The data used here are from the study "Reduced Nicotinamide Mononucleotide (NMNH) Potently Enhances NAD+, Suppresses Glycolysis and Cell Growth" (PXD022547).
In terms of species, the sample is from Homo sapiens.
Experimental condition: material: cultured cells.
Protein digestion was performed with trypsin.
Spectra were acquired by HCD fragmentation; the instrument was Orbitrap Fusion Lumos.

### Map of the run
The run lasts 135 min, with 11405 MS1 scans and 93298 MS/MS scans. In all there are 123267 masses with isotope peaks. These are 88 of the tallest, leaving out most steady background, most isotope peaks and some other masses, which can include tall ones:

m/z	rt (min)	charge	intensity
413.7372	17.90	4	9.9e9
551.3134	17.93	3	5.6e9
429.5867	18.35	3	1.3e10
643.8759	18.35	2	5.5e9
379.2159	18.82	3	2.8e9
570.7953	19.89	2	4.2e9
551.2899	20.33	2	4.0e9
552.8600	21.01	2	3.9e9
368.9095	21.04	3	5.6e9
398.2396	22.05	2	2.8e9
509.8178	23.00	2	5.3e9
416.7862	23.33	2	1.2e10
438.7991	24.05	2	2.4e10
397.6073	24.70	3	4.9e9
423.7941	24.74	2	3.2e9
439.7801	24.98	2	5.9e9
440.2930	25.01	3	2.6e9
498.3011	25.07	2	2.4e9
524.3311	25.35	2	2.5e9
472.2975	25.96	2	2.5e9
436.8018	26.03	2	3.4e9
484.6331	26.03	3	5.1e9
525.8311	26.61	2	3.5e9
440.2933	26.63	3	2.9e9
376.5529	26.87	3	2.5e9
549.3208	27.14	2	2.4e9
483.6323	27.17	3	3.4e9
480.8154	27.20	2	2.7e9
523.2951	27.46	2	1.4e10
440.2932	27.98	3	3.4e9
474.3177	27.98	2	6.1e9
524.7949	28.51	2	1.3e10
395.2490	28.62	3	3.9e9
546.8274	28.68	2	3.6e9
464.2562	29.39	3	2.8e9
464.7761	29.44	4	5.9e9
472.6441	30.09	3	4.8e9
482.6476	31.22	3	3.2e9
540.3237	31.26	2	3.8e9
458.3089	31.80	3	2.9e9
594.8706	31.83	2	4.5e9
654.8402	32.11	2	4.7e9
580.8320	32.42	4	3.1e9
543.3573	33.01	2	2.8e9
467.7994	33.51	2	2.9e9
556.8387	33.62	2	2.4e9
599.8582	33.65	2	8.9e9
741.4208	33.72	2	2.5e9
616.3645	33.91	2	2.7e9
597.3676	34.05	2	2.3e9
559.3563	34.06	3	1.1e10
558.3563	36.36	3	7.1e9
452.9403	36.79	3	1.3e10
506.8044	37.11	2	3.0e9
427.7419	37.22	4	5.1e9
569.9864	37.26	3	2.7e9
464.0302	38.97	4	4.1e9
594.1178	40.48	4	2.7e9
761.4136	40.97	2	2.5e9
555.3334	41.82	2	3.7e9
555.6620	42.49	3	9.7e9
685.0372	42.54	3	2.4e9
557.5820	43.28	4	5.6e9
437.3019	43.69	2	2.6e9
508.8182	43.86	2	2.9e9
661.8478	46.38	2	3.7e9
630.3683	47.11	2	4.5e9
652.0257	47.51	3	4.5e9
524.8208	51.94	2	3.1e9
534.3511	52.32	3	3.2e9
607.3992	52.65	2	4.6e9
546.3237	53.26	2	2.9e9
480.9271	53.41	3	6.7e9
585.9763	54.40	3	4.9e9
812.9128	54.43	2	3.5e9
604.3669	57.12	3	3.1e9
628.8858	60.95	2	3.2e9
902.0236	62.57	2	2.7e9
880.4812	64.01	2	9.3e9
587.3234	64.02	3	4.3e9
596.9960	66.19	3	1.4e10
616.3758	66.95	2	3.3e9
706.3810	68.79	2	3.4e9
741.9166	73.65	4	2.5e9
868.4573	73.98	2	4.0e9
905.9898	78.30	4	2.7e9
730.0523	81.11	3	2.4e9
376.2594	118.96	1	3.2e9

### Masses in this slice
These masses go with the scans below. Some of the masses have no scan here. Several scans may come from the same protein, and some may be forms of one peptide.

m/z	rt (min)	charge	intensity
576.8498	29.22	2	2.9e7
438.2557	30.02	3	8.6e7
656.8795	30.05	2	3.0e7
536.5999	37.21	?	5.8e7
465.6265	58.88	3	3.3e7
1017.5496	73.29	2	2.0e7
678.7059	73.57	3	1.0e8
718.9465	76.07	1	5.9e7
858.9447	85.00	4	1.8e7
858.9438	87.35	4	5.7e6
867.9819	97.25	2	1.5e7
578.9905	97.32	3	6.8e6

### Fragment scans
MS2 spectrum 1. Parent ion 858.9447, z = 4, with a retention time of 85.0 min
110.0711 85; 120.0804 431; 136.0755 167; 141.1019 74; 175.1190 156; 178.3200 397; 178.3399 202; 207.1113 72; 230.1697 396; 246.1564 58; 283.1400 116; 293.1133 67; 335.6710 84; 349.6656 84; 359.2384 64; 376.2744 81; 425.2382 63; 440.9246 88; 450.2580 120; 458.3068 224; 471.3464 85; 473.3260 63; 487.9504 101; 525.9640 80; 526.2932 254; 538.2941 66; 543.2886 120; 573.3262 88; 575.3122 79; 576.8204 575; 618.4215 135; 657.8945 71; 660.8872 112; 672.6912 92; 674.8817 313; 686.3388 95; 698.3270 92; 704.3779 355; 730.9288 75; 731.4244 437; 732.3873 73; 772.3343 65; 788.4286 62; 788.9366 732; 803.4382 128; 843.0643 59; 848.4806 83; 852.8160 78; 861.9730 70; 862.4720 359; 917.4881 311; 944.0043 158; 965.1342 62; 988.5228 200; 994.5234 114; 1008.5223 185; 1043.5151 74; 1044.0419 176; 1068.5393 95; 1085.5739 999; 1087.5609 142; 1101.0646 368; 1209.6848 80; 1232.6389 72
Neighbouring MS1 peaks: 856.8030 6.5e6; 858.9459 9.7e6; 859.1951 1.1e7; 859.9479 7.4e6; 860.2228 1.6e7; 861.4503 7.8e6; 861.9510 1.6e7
Proposed peptide: [TMT6plex]-GHNC[Carbamidomethyl]PK[TMT6plex]PVLN[Deamidated]FYEANFPANVMDVIAR [99%]
Peak identities: 110.07 (immonium H) | 120.08 (immonium F) | 136.08 (immonium Y) | 175.12 (y1+) | 230.17 (cleaved tag) | 246.16 (y2+) | 283.14 (int. PAN) | 293.11 (int. YE) | 349.67 (b4++) | 359.24 (y3+) | 425.24 (int. PVLN[Deamidated]) | 450.26 (b8+++) | 458.31 (y4+) | 487.95 (b9+++) | 526.29 (b10+++) | 538.29 (b3+) | 543.29 (y10++) | 575.31 (b11+++) | 576.82 (b6++) | 672.69 (b13+++) | 674.88 (b8++) | 698.33 (b4+) | 704.38 (y6+) | 731.42 (b9++) | 788.94 (b10++) | 803.44 (y7+) | 862.47 (b11++) | 917.49 (y8+) | 944.00 (b12++) | 988.52 (y9+) | 1008.52 (b13++) | 1044.04 (b14++) | 1068.54 (y10-NH3+) | 1085.57 (y10+) | 1101.06 (b15++) | 1232.64 (y11+)

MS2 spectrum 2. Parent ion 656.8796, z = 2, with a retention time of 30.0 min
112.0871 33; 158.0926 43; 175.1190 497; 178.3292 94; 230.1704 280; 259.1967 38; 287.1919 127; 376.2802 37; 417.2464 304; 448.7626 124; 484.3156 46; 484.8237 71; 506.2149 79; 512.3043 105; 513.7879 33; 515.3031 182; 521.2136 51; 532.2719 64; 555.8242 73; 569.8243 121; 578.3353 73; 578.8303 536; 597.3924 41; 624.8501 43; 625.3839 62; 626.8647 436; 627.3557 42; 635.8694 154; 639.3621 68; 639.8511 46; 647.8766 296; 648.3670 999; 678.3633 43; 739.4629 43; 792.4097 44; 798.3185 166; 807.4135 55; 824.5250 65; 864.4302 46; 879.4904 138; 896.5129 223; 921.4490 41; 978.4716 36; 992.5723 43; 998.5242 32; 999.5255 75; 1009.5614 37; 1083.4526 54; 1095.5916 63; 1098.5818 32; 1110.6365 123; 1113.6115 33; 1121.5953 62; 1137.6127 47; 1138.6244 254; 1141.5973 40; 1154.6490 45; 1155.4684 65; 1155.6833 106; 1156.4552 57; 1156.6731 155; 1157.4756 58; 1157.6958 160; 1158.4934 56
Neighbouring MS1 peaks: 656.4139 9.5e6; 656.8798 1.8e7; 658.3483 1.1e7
Proposed peptide: [TMT6plex]-GPQIRDLER [99%]
Peak identities: 112.09 (immonium R-NH3) | 158.09 (y1-NH3+) | 175.12 (y1+) | 230.17 (cleaved tag) | 259.20 (a1+) | 287.19 (b1+) | 417.25 (y3+) | 448.76 (b6++) | 484.32 (a3+) | 512.30 (b3+) | 513.79 (y8++) | 532.27 (y4+) | 569.82 (b8++) | 597.39 (a4+) | 625.38 (b4+) | 647.88 (precursor-H2O++) | 648.37 (precursor-NH3++) | 879.49 (b6-NH3+) | 896.51 (b6+) | 992.57 (b7-NH3+)
Likely also present: [TMT6plex]-GLDYEGGGC[Carbamidomethyl]R/2 at m/z 656.81, with 506.21 (y5+) | 515.30 (b3+) | 678.36 (b4+) | 798.32 (y7+) | 807.41 (b5+) | 864.43 (b6+) | 921.45 (b7+) | 978.47 (b8+)

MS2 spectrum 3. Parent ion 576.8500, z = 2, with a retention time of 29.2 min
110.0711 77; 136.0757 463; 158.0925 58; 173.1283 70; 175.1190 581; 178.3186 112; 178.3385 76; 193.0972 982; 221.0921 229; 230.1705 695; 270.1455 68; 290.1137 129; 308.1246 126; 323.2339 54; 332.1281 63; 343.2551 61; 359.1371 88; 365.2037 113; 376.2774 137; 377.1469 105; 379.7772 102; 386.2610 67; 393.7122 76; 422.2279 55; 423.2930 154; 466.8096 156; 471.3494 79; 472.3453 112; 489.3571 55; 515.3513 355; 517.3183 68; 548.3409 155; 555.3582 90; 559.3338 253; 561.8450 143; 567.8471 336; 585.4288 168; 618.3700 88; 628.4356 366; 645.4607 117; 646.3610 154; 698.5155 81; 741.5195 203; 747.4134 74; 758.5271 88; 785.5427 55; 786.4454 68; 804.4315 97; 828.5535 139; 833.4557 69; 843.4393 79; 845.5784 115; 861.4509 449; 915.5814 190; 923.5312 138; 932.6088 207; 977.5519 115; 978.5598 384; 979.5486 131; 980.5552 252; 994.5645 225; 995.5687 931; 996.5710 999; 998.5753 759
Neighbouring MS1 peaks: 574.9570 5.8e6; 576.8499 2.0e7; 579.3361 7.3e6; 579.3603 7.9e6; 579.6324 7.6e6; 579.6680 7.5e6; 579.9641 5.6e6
Proposed peptide: GYSSLLK[TMT6plex]R [99%]
Peak identities: 136.08 (immonium Y) | 158.09 (y1-NH3+) | 175.12 (y1+) | 193.10 (a2+) | 221.09 (b2+) | 230.17 (cleaved tag) | 290.11 (b3-H2O+) | 308.12 (b3+) | 377.15 (b4-H2O+) | 379.78 (y4++) | 423.29 (y5++) | 466.81 (y6++) | 515.35 (y2-NH3+) | 548.34 (y7++) | 567.85 (precursor-H2O++) | 628.44 (y3-NH3+) | 645.46 (y3+) | 741.52 (y4-NH3+) | 828.55 (y5-NH3+) | 845.58 (y5+) | 915.58 (y6-NH3+) | 932.61 (y6+)

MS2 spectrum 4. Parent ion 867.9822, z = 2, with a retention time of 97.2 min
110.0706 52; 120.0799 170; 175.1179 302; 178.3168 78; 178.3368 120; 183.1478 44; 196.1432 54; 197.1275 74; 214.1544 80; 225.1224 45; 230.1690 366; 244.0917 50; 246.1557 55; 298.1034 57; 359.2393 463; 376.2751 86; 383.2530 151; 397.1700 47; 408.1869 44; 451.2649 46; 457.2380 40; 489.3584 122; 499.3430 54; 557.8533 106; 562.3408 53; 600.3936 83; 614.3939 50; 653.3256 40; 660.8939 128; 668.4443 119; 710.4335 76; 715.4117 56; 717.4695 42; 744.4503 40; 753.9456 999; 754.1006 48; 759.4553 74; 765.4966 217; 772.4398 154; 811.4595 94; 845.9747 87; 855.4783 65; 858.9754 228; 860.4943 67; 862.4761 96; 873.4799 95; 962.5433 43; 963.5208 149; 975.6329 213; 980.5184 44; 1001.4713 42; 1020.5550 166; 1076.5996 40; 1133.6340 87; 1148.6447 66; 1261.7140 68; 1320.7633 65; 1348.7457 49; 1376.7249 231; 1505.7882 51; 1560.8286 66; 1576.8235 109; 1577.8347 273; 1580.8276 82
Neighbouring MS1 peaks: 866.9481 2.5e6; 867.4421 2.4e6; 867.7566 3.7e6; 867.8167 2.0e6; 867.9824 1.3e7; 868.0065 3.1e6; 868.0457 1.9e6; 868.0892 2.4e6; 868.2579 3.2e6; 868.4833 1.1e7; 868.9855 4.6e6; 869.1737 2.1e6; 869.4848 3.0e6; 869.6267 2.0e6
Proposed peptide: [Acetyl]-ADSVK[TMT6plex]TFLQDLAR [99%]
Peak identities: 120.08 (immonium F) | 175.12 (y1+) | 230.17 (cleaved tag) | 244.09 (int. QD) | 246.16 (y2+) | 298.10 (b3-H2O+) | 359.24 (y3+) | 397.17 (b4-H2O+) | 457.24 (y4-NH3+) | 660.89 (y9++) | 710.43 (y10++) | 715.41 (y6+) | 753.95 (y11++) | 772.44 (b5+) | 811.46 (y12++) | 855.48 (b6-H2O+) | 858.98 (precursor-H2O++) | 862.48 (y7+) | 873.48 (b6+) | 963.52 (y8+) | 1020.56 (b7+) | 1133.63 (b8+) | 1261.71 (b9+) | 1320.76 (y9+) | 1376.72 (b10+) | 1560.83 (b12+)

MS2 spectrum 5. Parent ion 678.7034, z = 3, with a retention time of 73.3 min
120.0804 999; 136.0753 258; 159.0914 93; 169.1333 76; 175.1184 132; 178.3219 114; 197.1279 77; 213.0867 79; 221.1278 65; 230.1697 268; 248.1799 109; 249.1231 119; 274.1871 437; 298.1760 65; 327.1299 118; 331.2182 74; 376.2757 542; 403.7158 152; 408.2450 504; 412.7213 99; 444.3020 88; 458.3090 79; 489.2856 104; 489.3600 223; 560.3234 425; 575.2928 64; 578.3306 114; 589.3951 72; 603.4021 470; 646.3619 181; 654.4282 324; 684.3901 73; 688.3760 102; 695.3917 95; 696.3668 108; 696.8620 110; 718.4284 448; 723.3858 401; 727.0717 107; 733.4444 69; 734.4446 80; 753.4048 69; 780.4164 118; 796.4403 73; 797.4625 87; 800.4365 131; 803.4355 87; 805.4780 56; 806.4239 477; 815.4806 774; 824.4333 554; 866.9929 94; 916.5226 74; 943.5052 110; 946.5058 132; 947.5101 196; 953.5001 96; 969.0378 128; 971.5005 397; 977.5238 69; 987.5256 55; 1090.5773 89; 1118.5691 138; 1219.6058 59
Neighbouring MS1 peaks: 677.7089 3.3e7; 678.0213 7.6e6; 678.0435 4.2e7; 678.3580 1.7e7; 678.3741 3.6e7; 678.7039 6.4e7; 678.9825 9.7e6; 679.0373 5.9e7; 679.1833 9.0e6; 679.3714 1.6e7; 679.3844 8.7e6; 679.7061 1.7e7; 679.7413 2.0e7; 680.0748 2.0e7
Proposed peptide: [TMT6plex]-TGTAYTFFTPN[Deamidated]NIK[TMT6plex] [98%]
Peak identities: 120.08 (immonium F) | 136.08 (immonium Y) | 213.09 (int. PN[Deamidated]) | 221.13 (int. TF-CO) | 230.17 (cleaved tag) | 249.12 (int. TF) | 327.13 (int. PN[Deamidated]N) | 331.22 (b1+) | 376.28 (y1+) | 408.25 (y5++) | 489.29 (b3+) | 489.36 (y2+) | 560.32 (b4+) | 603.40 (y3+) | 695.39 (a5+) | 718.43 (y4+) | 723.39 (b5+) | 796.44 (a6+) | 806.42 (b6-H2O+) | 815.48 (y5+) | 824.43 (b6+) | 916.52 (y6+) | 943.51 (a7+) | 971.50 (b7+) | 1090.58 (a8+) | 1118.57 (b8+) | 1219.61 (b9+)

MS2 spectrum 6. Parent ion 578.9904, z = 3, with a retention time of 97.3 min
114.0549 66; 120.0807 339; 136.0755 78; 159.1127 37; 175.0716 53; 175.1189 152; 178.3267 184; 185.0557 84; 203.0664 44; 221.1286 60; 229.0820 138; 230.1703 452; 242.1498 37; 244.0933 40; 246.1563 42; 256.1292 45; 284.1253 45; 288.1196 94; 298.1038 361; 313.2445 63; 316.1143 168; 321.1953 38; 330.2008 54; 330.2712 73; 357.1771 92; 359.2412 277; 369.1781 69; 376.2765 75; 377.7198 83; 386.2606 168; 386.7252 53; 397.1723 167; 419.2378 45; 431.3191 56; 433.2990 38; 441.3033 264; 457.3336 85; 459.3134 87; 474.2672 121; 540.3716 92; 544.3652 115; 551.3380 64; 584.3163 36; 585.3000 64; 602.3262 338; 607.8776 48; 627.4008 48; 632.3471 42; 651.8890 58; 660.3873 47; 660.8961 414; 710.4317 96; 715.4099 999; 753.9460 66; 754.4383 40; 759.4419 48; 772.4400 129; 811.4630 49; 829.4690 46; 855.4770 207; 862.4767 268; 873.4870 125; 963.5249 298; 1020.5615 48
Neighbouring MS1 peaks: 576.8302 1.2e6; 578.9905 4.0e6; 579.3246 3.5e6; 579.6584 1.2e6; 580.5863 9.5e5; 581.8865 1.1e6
Same neutral mass as scan 4, in a different charge state and at about the same time. The peaks in common include that scan's y3+, y6+, y7+, y8+, y9++, y10++, y11++ and y12++.
Proposed peptide: [Acetyl]-ADSVK[TMT6plex]TFLQDLAR [99%]
Peak identities: 114.05 (b1+) | 120.08 (immonium F) | 175.07 (int. DS-CO) | 175.12 (y1+) | 185.06 (int. DS-H2O) | 203.07 (int. DS) | 229.08 (b2+) | 230.17 (cleaved tag) | 242.15 (int. LQ) | 244.09 (int. QD) | 246.16 (y2+) | 288.12 (a3+) | 298.10 (b3-H2O+) | 316.11 (b3+) | 357.18 (int. LQD) | 359.24 (y3+) | 377.72 (b5-H2O++) | 386.73 (b5++) | 397.17 (b4-H2O+) | 431.32 (int. K[TMT6plex]T-CO) | 441.30 (int. K[TMT6plex]T-H2O) | 457.33 (int. VK[TMT6plex]) | 459.31 (int. K[TMT6plex]T) | 474.27 (y4+) | 544.37 (int. SVK[TMT6plex]) | 584.32 (y5-H2O+) | 585.30 (y5-NH3+) | 602.33 (y5+) | 651.89 (y9-H2O++) | 660.90 (y9++) | 710.43 (y10++) | 715.41 (y6+) | 753.95 (y11++) | 772.44 (b5+) | 811.46 (y12++) | 855.48 (b6-H2O+) | 862.48 (y7+) | 873.49 (b6+) | 963.52 (y8+) | 1020.56 (b7+)

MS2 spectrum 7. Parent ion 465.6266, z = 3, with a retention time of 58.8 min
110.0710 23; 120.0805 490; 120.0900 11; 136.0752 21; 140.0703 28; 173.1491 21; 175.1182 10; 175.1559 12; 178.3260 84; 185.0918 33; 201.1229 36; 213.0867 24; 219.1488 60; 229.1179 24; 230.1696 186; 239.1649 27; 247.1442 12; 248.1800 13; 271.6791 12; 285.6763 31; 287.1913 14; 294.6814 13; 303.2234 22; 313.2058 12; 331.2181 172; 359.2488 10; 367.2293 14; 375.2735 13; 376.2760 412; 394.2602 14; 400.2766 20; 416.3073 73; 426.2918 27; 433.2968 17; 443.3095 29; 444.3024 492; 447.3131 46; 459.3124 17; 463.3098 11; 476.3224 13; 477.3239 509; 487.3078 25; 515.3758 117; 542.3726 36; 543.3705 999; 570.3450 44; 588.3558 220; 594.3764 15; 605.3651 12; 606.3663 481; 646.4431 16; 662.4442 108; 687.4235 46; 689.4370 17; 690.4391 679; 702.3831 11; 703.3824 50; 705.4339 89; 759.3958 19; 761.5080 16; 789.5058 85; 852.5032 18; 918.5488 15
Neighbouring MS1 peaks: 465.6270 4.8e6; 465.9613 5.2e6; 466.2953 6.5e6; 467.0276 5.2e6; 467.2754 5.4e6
Proposed peptide: [TMT6plex]-TLVFVETK[TMT6plex] [65%] or [TMT6plex]-TIVFVETK[TMT6plex] [35%]
Peak identities (best match): 120.08 (immonium F) | 201.12 (int. VE-CO) | 219.15 (int. VF-CO) | 229.12 (int. VE) | 230.17 (cleaved tag) | 239.16 (y2++) | 247.14 (int. VF) | 294.68 (y3-H2O++) | 303.22 (a1+) | 331.22 (b1+) | 359.25 (y1-NH3+) | 376.28 (y1+) | 416.31 (a2+) | 426.29 (b2-H2O+) | 444.30 (b2+) | 459.31 (y2-H2O+) | 477.32 (y2+) | 515.38 (a3+) | 543.37 (b3+) | 588.36 (y3-H2O+) | 606.37 (y3+) | 662.44 (a4+) | 687.42 (y4-H2O+) | 690.44 (b4+) | 705.43 (y4+) | 761.51 (a5+) | 789.51 (b5+) | 852.50 (y5+) | 918.55 (b6+)

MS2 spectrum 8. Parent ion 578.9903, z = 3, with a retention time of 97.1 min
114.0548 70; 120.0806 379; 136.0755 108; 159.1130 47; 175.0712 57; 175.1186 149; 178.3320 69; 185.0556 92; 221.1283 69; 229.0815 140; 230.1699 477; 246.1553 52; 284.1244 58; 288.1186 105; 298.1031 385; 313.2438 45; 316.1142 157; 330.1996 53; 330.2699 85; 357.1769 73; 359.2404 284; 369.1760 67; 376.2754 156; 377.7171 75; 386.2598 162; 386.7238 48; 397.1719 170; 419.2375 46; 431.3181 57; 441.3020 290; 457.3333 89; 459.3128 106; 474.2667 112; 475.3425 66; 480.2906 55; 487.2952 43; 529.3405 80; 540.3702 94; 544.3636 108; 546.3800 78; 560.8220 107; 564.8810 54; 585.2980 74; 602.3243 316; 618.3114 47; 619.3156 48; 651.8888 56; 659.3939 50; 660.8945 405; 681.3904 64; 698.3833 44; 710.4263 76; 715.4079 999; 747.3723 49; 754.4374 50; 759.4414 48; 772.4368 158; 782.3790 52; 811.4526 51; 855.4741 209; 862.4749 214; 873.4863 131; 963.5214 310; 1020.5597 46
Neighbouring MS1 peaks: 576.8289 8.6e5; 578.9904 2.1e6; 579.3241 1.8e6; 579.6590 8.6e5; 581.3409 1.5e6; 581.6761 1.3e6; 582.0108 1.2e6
Same precursor as scan 6 and at about the same time. Shared peaks include scan 6's y4+, y5+, y6+, y7+, y8+, y9++, y10++ and y12++.
Proposed peptide: [Acetyl]-ADSVK[TMT6plex]TFLQDLAR [99%]
Peak identities: 114.05 (b1+) | 120.08 (immonium F) | 175.12 (y1+) | 229.08 (b2+) | 230.17 (cleaved tag) | 246.16 (y2+) | 288.12 (a3+) | 298.10 (b3-H2O+) | 316.11 (b3+) | 357.18 (int. LQD) | 359.24 (y3+) | 377.72 (b5-H2O++) | 386.72 (b5++) | 397.17 (b4-H2O+) | 431.32 (int. K[TMT6plex]T-CO) | 441.30 (int. K[TMT6plex]T-H2O) | 457.33 (int. VK[TMT6plex]) | 459.31 (int. K[TMT6plex]T) | 474.27 (y4+) | 544.36 (int. SVK[TMT6plex]) | 585.30 (y5-NH3+) | 602.32 (y5+) | 651.89 (y9-H2O++) | 659.39 (int. DSVK[TMT6plex]) | 660.89 (y9++) | 698.38 (y6-NH3+) | 710.43 (y10++) | 715.41 (y6+) | 772.44 (b5+) | 811.45 (y12++) | 855.47 (b6-H2O+) | 862.47 (y7+) | 873.49 (b6+) | 963.52 (y8+) | 1020.56 (b7+)

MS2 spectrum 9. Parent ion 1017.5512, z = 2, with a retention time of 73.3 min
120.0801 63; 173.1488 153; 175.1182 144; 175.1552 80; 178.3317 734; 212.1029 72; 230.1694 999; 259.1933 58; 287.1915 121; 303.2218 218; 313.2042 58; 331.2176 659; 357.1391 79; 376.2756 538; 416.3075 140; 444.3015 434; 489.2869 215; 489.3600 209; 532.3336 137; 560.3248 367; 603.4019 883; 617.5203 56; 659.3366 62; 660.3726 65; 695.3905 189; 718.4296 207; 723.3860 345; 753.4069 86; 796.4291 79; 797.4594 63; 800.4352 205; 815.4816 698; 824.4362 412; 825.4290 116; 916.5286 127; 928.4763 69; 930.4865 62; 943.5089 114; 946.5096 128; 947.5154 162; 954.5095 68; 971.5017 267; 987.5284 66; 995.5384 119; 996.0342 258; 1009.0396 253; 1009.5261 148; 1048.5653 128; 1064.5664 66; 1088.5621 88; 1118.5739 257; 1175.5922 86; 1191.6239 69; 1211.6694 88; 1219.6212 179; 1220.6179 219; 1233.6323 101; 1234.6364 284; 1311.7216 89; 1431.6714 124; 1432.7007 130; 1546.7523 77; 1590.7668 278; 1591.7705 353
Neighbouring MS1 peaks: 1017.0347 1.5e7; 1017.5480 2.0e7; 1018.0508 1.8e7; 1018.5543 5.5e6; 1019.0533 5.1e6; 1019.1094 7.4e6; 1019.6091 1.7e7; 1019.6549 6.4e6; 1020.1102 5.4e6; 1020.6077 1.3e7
The same neutral mass as scan 5, in a different charge state and at about the same time. Shared peaks include scan 5's b8+, b9+, y1+, y2+, y3+, y4+, y5+ and y6+.
Proposed peptide: [TMT6plex]-TGTAYTFFTPN[Deamidated]NIK[TMT6plex] [99%]
Peak identities: 120.08 (immonium F) | 230.17 (cleaved tag) | 303.22 (a1+) | 331.22 (b1+) | 376.28 (y1+) | 489.29 (b3+) | 489.36 (y2+) | 560.32 (b4+) | 603.40 (y3+) | 695.39 (a5+) | 718.43 (y4+) | 723.39 (b5+) | 815.48 (y5+) | 824.44 (b6+) | 916.53 (y6+) | 943.51 (a7+) | 971.50 (b7+) | 1009.04 (precursor-NH3++) | 1118.57 (b8+) | 1191.62 (a9+) | 1219.62 (b9+) | 1220.62 (b9+ iso1) | 1311.72 (y9+)

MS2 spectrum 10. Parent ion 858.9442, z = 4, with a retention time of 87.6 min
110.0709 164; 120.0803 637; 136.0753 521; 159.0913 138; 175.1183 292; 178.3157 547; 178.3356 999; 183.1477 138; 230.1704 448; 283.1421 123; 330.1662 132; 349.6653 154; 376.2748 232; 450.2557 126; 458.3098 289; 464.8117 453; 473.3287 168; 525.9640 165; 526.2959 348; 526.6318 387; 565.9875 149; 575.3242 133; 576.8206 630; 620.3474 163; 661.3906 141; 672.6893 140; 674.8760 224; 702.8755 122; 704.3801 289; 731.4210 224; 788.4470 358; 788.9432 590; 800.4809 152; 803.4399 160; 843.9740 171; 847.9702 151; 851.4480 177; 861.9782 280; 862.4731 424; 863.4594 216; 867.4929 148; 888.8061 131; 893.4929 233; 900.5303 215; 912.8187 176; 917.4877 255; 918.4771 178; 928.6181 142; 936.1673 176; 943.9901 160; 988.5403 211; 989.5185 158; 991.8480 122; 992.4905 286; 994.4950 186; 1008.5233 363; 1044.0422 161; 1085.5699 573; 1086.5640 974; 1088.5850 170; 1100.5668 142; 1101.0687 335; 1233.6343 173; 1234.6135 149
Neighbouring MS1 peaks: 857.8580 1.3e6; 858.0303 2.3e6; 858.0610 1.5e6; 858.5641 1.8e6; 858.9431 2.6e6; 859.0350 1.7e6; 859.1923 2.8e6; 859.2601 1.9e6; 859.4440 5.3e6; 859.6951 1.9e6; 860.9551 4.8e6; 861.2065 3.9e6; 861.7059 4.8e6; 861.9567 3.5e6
The same precursor as scan 1, but 3 min later. Recurring here: that scan's b15++, y1+, y4+, y6+, y7+, y8+, y9+ and y10+.
Proposed peptide: [TMT6plex]-GHNC[Carbamidomethyl]PK[TMT6plex]PVLN[Deamidated]FYEANFPANVMDVIAR [85%]
Peak identities: 110.07 (immonium H) | 120.08 (immonium F) | 136.08 (immonium Y) | 175.12 (y1+) | 230.17 (cleaved tag) | 283.14 (int. PAN) | 349.67 (b4++) | 450.26 (b8+++) | 458.31 (y4+) | 526.30 (b10+++) | 526.63 (b10+++ iso1) | 575.32 (b11+++) | 576.82 (b6++) | 672.69 (b13+++) | 674.88 (b8++) | 704.38 (y6+) | 731.42 (b9++) | 788.94 (b10++) | 803.44 (y7+) | 862.47 (b11++) | 917.49 (y8+) | 943.99 (b12++) | 988.54 (y9+) | 992.49 (b22+++) | 1008.52 (b13++) | 1044.04 (b14++) | 1085.57 (y10+) | 1101.07 (b15++)

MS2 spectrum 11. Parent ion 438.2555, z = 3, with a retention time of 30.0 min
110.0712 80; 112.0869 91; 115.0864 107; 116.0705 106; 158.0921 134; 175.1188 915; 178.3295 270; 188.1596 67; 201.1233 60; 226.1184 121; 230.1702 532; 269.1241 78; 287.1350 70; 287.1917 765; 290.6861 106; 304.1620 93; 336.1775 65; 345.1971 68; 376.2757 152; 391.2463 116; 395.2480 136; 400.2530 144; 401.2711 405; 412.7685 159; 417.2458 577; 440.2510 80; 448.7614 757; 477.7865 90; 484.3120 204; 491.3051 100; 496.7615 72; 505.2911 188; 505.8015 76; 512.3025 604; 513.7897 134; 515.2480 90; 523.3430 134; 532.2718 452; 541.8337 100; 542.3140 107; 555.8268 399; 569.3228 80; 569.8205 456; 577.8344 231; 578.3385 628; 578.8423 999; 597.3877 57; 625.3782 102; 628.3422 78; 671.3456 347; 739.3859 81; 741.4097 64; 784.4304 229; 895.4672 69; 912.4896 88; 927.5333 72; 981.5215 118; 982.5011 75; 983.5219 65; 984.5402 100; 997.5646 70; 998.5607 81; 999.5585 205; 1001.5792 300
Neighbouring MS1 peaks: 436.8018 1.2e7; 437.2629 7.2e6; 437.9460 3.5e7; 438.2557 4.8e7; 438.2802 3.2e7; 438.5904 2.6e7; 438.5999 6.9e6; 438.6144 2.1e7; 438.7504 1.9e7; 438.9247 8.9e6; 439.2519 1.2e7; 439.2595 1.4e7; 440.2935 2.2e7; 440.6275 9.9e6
Same neutral mass as scan 2, in a different charge state and at about the same time. The peaks in common include scan 2's b1+, b3+, b6++, b8++, y1+, y3+, y4+ and y8++.
Proposed peptide: [TMT6plex]-GPQIRDLER [99%]
Peak identities: 112.09 (immonium R-NH3) | 158.09 (y1-NH3+) | 175.12 (y1+) | 226.12 (int. PQ) | 230.17 (cleaved tag) | 287.14 (y2-NH3+) | 287.19 (b1+) | 304.16 (y2+) | 336.18 (y5-NH3++) | 391.25 (b5++) | 417.25 (y3+) | 440.25 (b6-NH3++) | 448.76 (b6++) | 484.31 (a3+) | 512.30 (b3+) | 513.79 (y8++) | 515.25 (y4-NH3+) | 532.27 (y4+) | 569.82 (b8++) | 671.35 (y5-NH3+) | 784.43 (y6-NH3+) | 912.49 (y7-NH3+)

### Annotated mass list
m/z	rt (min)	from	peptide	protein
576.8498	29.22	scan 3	GYSSLLK[TMT6plex]R	DDX5
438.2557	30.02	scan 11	[TMT6plex]-GPQIRDLER	DDX5 (or a close relative)
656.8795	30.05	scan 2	[TMT6plex]-GPQIRDLER	DDX5 (or a close relative)
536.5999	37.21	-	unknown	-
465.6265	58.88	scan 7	[TMT6plex]-TLVFVETK[TMT6plex] (I or L uncertain)	DDX5 (or a close relative)
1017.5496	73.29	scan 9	[TMT6plex]-TGTAYTFFTPN[Deamidated]NIK[TMT6plex]	DDX5
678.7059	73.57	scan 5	[TMT6plex]-TGTAYTFFTPN[Deamidated]NIK[TMT6plex]	DDX5
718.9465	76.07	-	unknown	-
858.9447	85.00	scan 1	[TMT6plex]-GHNC[Carbamidomethyl]PK[TMT6plex]PVLN[Deamidated]FYEANFPANVMDVIAR	DDX5
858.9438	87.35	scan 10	[TMT6plex]-GHNC[Carbamidomethyl]PK[TMT6plex]PVLN[Deamidated]FYEANFPANVMDVIAR	DDX5
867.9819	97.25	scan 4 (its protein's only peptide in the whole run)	[Acetyl]-ADSVK[TMT6plex]TFLQDLAR	EI24 (rests on one peptide)
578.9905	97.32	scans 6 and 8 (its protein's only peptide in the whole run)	[Acetyl]-ADSVK[TMT6plex]TFLQDLAR	EI24 (rests on one peptide)

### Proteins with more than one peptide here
- Scans 1, 2, 3, 5, 7, 9, 10 and 11: 5 peptides of Probable ATP-dependent RNA helicase DDX5 (DDX5, P17844). These scans cover residues 86-111, 208-216, 344-351, 438-451 and 517-524 of its 614 residues. 2 of the peptides could also come from a close relative.